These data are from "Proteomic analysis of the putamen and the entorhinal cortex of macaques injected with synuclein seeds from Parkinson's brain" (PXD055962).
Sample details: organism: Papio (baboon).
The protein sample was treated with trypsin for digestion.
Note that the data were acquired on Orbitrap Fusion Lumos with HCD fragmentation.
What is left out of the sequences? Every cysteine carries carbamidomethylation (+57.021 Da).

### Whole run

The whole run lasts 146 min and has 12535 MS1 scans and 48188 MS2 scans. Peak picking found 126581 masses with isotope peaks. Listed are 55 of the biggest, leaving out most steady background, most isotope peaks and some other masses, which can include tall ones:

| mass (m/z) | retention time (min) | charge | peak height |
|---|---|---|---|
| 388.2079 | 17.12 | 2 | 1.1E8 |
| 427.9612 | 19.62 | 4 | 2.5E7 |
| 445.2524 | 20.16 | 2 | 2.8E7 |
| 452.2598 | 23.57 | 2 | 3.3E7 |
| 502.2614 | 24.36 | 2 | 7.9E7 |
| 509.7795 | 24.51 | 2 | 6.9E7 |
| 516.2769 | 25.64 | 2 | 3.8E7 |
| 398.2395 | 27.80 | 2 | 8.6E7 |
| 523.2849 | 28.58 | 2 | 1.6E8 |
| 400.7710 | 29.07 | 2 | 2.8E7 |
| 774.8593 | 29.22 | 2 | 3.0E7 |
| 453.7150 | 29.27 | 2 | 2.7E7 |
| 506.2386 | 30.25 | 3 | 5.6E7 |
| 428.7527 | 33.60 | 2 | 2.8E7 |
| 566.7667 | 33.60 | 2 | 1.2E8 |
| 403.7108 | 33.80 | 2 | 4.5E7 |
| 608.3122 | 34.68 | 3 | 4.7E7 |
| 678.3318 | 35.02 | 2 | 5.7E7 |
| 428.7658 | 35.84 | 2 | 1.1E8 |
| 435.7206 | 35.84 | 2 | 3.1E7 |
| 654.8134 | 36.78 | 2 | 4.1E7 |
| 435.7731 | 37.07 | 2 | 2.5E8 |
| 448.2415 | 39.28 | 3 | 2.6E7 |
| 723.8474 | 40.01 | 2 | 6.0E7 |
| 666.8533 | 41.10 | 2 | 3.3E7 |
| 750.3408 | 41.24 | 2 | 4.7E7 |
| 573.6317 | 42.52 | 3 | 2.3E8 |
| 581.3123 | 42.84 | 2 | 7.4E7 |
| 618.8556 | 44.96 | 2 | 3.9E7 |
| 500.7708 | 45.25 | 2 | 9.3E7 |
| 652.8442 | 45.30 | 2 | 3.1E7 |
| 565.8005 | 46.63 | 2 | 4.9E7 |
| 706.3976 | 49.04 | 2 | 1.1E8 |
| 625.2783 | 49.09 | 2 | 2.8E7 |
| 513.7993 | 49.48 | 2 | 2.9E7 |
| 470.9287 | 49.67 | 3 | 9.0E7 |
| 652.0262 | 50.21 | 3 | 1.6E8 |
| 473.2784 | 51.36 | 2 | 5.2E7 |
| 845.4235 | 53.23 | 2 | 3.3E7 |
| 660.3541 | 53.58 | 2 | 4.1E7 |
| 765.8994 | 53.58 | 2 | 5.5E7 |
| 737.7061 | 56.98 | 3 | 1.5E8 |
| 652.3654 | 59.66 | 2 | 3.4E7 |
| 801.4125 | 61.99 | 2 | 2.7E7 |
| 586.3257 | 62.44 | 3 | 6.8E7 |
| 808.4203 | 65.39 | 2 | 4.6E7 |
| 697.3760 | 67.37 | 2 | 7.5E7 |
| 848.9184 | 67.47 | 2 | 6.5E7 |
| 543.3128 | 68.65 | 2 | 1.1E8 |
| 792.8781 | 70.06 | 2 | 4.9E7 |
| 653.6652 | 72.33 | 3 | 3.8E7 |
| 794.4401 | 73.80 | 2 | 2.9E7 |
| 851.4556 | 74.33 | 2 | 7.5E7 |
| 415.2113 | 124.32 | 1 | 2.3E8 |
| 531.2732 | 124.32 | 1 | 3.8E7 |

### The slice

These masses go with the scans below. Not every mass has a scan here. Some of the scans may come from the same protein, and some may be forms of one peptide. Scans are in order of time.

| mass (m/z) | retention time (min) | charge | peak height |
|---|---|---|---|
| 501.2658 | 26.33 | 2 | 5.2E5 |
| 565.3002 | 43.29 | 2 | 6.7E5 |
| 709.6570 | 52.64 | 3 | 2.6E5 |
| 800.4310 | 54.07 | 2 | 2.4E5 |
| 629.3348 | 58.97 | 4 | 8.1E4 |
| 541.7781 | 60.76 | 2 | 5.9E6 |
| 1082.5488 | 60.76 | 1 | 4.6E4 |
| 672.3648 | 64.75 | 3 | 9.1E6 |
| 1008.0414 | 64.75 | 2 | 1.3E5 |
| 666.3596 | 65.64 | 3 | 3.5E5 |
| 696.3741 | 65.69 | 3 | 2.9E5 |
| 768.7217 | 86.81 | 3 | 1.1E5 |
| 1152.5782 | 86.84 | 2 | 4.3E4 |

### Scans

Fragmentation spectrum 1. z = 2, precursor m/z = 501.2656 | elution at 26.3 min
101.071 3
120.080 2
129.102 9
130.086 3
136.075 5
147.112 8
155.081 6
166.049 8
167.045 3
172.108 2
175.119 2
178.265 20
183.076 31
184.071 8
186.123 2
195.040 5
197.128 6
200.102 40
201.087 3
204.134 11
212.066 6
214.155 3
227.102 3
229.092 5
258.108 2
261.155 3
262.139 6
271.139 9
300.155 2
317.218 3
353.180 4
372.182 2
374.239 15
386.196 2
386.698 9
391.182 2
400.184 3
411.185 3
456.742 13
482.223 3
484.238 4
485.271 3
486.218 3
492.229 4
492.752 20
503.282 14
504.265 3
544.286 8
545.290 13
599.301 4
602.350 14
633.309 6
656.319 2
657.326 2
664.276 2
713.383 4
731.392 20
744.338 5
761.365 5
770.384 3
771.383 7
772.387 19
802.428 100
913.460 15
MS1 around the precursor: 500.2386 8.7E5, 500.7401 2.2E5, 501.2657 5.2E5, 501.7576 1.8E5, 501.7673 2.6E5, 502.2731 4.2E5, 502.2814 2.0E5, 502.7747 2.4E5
What each peak is: [(101.071, "Imm-Q"), (129.102, "y1-H2O"), (130.086, "y1-NH3"), (147.112, "y1"), (172.108, "a2"), (183.076, "b2-NH3"), (186.123, "y2-H2O"), (200.102, "b2"), (201.087, "internal-AE"), (204.134, "y2"), (271.139, "b3"), (300.155, "internal-AEV"), (317.218, "y3"), (374.239, "y4"), (400.184, "b4"), (456.742, "y9-H2O++"), (482.223, "b5-NH3"), (485.271, "y5-H2O"), (492.752, "prec-NH3++"), (503.282, "y5"), (602.350, "y6"), (713.383, "y7-H2O"), (731.392, "y7"), (802.428, "y8"), (913.460, "y9-NH3")]
Leading candidate: AQAEVEGLGK (prob. 0.99)

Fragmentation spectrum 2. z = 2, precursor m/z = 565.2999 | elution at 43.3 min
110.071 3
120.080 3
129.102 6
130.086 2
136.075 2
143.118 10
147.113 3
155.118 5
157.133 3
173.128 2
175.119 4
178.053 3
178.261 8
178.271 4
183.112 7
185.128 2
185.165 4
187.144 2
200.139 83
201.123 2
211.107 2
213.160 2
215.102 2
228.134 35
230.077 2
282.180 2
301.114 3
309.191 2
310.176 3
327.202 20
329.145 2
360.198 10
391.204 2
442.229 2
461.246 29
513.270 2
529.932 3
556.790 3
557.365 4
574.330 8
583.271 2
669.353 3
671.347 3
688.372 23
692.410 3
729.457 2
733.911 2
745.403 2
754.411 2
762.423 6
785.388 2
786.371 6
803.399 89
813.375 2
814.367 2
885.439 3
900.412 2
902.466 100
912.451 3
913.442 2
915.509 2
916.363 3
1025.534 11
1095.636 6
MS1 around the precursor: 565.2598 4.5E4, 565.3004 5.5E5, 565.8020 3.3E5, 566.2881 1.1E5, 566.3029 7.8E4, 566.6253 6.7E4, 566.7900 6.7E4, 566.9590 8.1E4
What each peak is: [(175.119, "y1"), (185.165, "internal-LV-CO"), (200.139, "a2"), (211.107, "b2-NH3"), (213.160, "internal-LV"), (215.102, "internal-VD"), (228.134, "b2"), (230.077, "internal-DN"), (309.191, "b3-H2O"), (310.176, "b3-NH3"), (327.202, "b3"), (329.145, "internal-VDN"), (360.198, "y3"), (442.229, "b4"), (461.246, "y4"), (556.790, "prec-NH3++"), (574.330, "y5"), (669.353, "b6"), (671.347, "y6-NH3"), (688.372, "y6"), (785.388, "y7-H2O"), (786.371, "y7-NH3"), (803.399, "y7"), (885.439, "y8-NH3"), (902.466, "y8")]
Leading candidate: NLVDNITGQR (prob. 0.99)

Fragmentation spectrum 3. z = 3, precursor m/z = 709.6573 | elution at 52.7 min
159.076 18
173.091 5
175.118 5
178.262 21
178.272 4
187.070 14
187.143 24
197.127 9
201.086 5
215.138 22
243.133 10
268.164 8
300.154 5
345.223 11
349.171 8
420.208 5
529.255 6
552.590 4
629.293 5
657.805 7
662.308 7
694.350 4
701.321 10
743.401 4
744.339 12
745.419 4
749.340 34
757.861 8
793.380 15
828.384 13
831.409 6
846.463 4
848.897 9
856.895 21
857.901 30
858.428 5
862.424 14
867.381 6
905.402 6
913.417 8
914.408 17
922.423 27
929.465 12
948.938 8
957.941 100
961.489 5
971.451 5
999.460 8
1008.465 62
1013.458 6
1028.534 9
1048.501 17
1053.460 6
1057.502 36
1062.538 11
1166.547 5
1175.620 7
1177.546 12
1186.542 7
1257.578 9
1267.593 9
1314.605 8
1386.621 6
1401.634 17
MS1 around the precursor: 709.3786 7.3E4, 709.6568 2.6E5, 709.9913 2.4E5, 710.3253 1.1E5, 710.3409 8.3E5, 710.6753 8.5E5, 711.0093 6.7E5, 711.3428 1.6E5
What each peak is: [(159.076, "a2"), (175.118, "y1"), (187.070, "b2"), (300.154, "b3"), (345.223, "y3"), (529.255, "y9++"), (629.293, "y11++"), (694.350, "y6"), (744.339, "y13++"), (828.384, "y15++"), (831.409, "y7"), (856.895, "y16++"), (905.402, "y17-H2O++"), (914.408, "y17++"), (1057.502, "y9"), (1186.542, "y10"), (1257.578, "y11"), (1386.621, "y12")]
Leading candidate: DALDGPATEAEPEHSFDGLR (prob. 0.99)
Another precursor seems to contribute: ITAEEAISHEWISGNAASDK, 3+, precursor 710.34. Ions: b2 215.138, y3 349.171, y4 420.208, y7 662.308, y8 749.340, y9 862.424, y10 1048.501, y11 1177.546, b11 1267.593, y12 1314.605, y13 1401.634

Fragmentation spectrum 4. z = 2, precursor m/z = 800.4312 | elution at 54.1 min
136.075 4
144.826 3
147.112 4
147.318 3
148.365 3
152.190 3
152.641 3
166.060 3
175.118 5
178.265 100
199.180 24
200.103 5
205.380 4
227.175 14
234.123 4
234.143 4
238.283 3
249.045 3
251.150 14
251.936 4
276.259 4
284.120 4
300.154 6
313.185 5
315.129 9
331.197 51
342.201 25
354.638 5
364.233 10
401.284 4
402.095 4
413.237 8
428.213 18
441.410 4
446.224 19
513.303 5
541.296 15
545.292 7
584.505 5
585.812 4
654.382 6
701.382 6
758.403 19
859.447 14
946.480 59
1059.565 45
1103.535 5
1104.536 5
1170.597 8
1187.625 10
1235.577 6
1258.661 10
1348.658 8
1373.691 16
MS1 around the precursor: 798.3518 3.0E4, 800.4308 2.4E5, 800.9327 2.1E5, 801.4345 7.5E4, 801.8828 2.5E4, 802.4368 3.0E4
What each peak is: [(147.112, "y1"), (199.180, "a2"), (200.103, "internal-AQ"), (227.175, "b2"), (234.143, "y2"), (300.154, "internal-LDA"), (313.185, "y3-H2O"), (315.129, "internal-DAQ"), (331.197, "y3"), (342.201, "b3"), (413.237, "b4"), (428.213, "y4-H2O"), (446.224, "y4"), (513.303, "a5"), (541.296, "b5"), (545.292, "y5"), (654.382, "b6"), (701.382, "y7"), (758.403, "y8"), (859.447, "y9"), (946.480, "y10"), (1059.565, "y11"), (1170.597, "y12-NH3"), (1187.625, "y12"), (1258.661, "y13"), (1373.691, "y14")]
Leading candidate: LLDAQLSTGGVVDPSK (prob. 0.99)

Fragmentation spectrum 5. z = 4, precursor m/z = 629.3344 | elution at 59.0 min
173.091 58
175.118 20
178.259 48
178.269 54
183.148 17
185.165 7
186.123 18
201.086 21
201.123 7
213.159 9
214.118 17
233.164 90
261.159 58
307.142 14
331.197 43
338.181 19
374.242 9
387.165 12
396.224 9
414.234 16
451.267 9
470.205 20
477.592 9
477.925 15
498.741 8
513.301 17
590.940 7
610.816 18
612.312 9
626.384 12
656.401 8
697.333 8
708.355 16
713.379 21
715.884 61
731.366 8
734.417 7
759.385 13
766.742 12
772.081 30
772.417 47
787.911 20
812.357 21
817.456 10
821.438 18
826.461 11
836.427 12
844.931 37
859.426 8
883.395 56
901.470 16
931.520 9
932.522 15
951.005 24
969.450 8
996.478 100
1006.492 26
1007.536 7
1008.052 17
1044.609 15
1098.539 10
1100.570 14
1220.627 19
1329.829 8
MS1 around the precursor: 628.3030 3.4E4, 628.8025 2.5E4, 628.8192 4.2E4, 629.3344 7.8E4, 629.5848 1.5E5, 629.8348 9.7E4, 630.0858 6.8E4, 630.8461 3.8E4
What each peak is: [(173.091, "a2"), (201.086, "b2"), (331.197, "y3"), (414.234, "internal-N(+0.98)GKL"), (477.592, "y12+++"), (477.925, "y12+++ 13C"), (610.816, "y10++"), (713.379, "b7"), (715.884, "y12++"), (731.366, "y6"), (772.081, "y21+++"), (772.417, "y21+++ 13C"), (787.911, "y14++"), (826.461, "b8"), (836.427, "y15-NH3++"), (844.931, "y15++"), (859.426, "y7"), (901.470, "y16++"), (951.005, "y17++"), (1006.492, "y8"), (1220.627, "y10")]
Leading candidate: AEN(+0.98)GKLVINGSPITIFQERDPSK (prob. 0.90)

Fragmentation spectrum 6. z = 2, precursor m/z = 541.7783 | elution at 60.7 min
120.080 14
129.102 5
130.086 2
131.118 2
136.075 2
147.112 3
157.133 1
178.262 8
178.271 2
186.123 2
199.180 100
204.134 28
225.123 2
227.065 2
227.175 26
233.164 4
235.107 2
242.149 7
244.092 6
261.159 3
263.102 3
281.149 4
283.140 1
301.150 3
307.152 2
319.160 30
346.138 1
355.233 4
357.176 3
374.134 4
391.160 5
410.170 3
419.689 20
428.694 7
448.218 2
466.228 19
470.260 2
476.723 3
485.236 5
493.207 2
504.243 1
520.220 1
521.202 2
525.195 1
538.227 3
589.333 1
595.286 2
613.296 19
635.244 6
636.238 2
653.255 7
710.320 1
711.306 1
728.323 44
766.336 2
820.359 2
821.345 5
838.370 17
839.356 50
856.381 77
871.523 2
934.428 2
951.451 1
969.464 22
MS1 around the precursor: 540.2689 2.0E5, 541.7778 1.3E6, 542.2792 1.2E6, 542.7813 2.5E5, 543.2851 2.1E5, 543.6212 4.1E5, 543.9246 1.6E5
What each peak is: [(120.080, "Imm-F"), (129.102, "y1-H2O"), (130.086, "y1-NH3"), (147.112, "y1"), (186.123, "y2-H2O"), (199.180, "a2"), (204.134, "y2"), (227.175, "b2"), (235.107, "internal-DF-CO"), (242.149, "internal-LQ"), (244.092, "internal-QD"), (263.102, "internal-DF"), (301.150, "y3-H2O"), (307.152, "y5++"), (319.160, "y3"), (355.233, "b3"), (357.176, "internal-LQD"), (391.160, "internal-QDF"), (410.170, "internal-DFF"), (419.689, "y7-H2O++"), (428.694, "y7++"), (448.218, "y4-H2O"), (466.228, "y4"), (470.260, "b4"), (476.723, "y8-NH3++"), (485.236, "y8++"), (504.243, "internal-LQDF"), (525.195, "internal-DFFS(+27.99)"), (538.227, "internal-QDFF"), (595.286, "y5-H2O"), (613.296, "y5"), (728.323, "y6"), (838.370, "y7-H2O"), (839.356, "y7-NH3"), (856.381, "y7"), (951.451, "y8-H2O"), (969.464, "y8")]
Leading candidate: LLQDFFS(+27.99)GK (prob. 0.90)

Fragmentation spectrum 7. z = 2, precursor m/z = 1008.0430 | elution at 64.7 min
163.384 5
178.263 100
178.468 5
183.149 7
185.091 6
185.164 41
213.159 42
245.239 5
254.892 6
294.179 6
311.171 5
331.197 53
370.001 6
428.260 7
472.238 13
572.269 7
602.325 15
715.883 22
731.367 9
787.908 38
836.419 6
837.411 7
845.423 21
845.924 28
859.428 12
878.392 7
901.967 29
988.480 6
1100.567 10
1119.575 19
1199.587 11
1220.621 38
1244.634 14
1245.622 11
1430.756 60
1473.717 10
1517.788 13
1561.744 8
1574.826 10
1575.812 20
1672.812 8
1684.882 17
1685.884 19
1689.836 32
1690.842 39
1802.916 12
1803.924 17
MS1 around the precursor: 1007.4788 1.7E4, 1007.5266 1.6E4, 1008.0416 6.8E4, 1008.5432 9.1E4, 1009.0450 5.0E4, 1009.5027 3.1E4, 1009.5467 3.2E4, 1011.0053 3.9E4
Compared with scan 5, the neutral mass is about 499.24 Da lighter. Shared peaks include that scan's y3, y6, y7, y10, y12++ and y14++.
What each peak is: [(185.091, "internal-SP"), (185.164, "a2"), (213.159, "b2"), (331.197, "y3"), (602.325, "y5"), (715.883, "y12++"), (731.367, "y6"), (787.908, "y14++"), (836.419, "y15-H2O++"), (845.423, "y15++"), (845.924, "y15++ 13C"), (859.428, "y7"), (901.967, "y16++"), (988.480, "y8-H2O"), (1119.575, "y9"), (1220.621, "y10"), (1430.756, "y12"), (1517.788, "y13"), (1672.812, "y15-NH3"), (1684.882, "b15"), (1685.884, "b15 13C"), (1689.836, "y15"), (1690.842, "y15 13C"), (1802.916, "y16"), (1803.924, "y16 13C")]
Leading candidate: LVIN(+0.98)GSPITIFQERDPSK (prob. 0.98)

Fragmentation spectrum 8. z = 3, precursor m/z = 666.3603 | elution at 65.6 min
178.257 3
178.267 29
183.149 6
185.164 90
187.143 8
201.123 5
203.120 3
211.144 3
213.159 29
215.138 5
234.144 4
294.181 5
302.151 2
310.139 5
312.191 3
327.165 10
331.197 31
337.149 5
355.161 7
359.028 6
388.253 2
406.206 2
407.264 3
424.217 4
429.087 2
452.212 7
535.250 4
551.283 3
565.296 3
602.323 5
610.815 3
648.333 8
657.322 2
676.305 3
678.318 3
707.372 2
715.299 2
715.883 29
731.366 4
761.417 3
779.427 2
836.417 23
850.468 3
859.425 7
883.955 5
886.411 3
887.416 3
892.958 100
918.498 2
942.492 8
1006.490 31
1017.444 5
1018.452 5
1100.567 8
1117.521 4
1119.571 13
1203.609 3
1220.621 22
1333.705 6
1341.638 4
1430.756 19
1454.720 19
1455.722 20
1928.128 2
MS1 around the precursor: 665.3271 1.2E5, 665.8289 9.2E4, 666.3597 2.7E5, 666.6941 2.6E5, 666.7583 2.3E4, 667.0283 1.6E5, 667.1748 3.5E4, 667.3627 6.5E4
Relative to scan 7, the neutral mass is about 18.01 Da lighter. The peaks in common include that scan's y3, y5, y6, y7, y9, y10, y12 and y12++. Moved by the same mass, divided by the ion's charge: that scan's y15++ to 836.417, y16++ to 892.958.
What each peak is: [(183.149, "internal-PI-CO"), (185.164, "a2"), (187.143, "internal-IT-CO"), (211.144, "internal-PI"), (213.159, "b2"), (215.138, "internal-IT"), (234.144, "y2"), (294.181, "internal-PIT-H2O"), (312.191, "internal-PIT"), (331.197, "y3"), (355.161, "internal-IN(-17.03)GS"), (551.283, "y9-H2O++"), (602.323, "y5"), (610.815, "y10++"), (707.372, "y12-NH3++"), (715.883, "y12++"), (731.366, "y6"), (836.417, "y15++"), (859.425, "y7"), (883.955, "y16-H2O++"), (892.958, "y16++"), (942.492, "y17++"), (1006.490, "y8"), (1119.571, "y9"), (1220.621, "y10"), (1333.705, "y11"), (1430.756, "y12")]
Leading candidate: LVIN(-17.03)GSPITIFQERDPSK (prob. 0.70)

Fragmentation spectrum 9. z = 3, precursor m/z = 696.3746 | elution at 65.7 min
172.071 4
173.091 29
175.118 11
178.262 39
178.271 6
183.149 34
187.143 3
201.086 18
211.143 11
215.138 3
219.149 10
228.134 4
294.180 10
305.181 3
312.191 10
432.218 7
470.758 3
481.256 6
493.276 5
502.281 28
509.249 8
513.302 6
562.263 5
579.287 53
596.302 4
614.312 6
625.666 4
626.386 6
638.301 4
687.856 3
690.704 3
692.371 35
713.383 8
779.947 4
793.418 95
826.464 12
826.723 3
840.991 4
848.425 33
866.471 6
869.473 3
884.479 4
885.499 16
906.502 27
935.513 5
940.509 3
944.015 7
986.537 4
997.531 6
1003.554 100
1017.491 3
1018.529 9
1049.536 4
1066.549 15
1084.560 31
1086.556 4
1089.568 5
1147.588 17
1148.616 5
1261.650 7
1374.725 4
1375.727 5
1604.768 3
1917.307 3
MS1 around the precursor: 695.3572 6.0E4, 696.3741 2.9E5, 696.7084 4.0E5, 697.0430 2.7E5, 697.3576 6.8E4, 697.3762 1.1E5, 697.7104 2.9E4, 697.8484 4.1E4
Compared with scan 5, the neutral mass is about 427.21 Da lighter. Shared peaks include scan 5's b2, b7 and b8. Shifted by that mass, divided by the ion's charge: that scan's y7 to 432.218 (y3 here), y8 to 579.287 (y4 here), y10 to 793.418 (y6 here), y12++ to 502.281 (y8++ here).
What each peak is: [(172.071, "internal-NG"), (173.091, "a2"), (175.118, "y1"), (183.149, "internal-PI-CO"), (187.143, "internal-IT-CO"), (201.086, "b2"), (211.143, "internal-PI"), (215.138, "internal-IT"), (228.134, "internal-IN"), (294.180, "internal-PIT-H2O"), (312.191, "internal-PIT"), (432.218, "y3"), (470.758, "b9++"), (493.276, "y8-H2O++"), (502.281, "y8++"), (562.263, "y4-NH3"), (579.287, "y4"), (596.302, "b6-H2O"), (614.312, "b6"), (690.704, "prec-NH3+++"), (692.371, "y5"), (713.383, "b7"), (793.418, "y6"), (826.464, "b8"), (906.502, "y7"), (935.513, "y17-NH3++"), (940.509, "b9"), (944.015, "y17++"), (986.537, "y8-NH3"), (997.531, "b10"), (1003.554, "y8"), (1066.549, "b11-H2O"), (1084.560, "b11"), (1261.650, "y11"), (1374.725, "y12"), (1375.727, "y12 13C")]
Leading candidate: AEN(+0.98)GKLVINGSPITIFQER (prob. 0.95)

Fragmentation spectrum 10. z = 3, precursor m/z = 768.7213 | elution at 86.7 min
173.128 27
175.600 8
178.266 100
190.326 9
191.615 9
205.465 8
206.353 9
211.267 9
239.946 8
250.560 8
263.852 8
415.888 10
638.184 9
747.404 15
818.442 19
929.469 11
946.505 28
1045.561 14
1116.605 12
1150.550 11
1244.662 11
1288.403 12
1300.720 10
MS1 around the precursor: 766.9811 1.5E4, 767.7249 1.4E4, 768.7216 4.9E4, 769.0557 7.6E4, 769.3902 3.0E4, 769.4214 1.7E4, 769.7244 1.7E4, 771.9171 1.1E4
What each peak is: no ion series assigned
Leading candidate: unassigned

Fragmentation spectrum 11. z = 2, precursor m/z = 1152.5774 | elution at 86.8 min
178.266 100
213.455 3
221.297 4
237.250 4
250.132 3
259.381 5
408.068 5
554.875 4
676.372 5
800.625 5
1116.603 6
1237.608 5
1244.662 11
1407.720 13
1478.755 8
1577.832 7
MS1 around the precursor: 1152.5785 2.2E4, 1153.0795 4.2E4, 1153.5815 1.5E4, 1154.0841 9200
What each peak is: no ion series assigned
Leading candidate: no confident match

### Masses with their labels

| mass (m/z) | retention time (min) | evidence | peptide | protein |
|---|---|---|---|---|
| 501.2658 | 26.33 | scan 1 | AQAEVEGLGK | PLEC |
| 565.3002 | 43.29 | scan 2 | NLVDNITGQR | PLEC |
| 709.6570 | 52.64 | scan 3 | DALDGPATEAEPEHSFDGLR | PLEC |
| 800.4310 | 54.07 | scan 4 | LLDAQLSTGGVVDPSK | PLEC |
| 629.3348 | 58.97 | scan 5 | AEN(+0.98)GKLVINGSPITIFQERDPSK | Glyceraldehyde-3-phosphate dehydrogenase (A0A096NGN6) |
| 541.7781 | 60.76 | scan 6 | LLQDFFS(+27.99)GK | HSPA6 |
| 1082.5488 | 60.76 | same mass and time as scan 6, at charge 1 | LLQDFFS(+27.99)GK | HSPA6 |
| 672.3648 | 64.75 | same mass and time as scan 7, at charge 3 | LVIN(+0.98)GSPITIFQERDPSK | Glyceraldehyde-3-phosphate dehydrogenase (A0A096NGN6) |
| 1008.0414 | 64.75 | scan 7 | LVIN(+0.98)GSPITIFQERDPSK | Glyceraldehyde-3-phosphate dehydrogenase (A0A096NGN6) |
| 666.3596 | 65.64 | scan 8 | LVIN(-17.03)GSPITIFQERDPSK (uncertain) | Glyceraldehyde-3-phosphate dehydrogenase (A0A096NGN6), if the peptide is right |
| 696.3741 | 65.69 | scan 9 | AEN(+0.98)GKLVINGSPITIFQER | Glyceraldehyde-3-phosphate dehydrogenase (A0A096NGN6) |
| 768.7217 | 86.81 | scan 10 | not assigned | - |
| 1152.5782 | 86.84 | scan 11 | not assigned | - |

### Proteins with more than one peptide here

- Scans 1, 2, 3 and 4: 4 peptides of Plectin (PLEC, A0A8I5N612, Papio anubis). These scans cover residues 1148-1157, 2750-2769, 3252-3267 and 4420-4429 of its 4666 residues.
- Scans 5, 7 and 9: 3 peptides of Glyceraldehyde-3-phosphate dehydrogenase (A0A096NGN6, Papio anubis). These scans cover residues 62-84 of its 335 residues. Scan 8 may belong here too.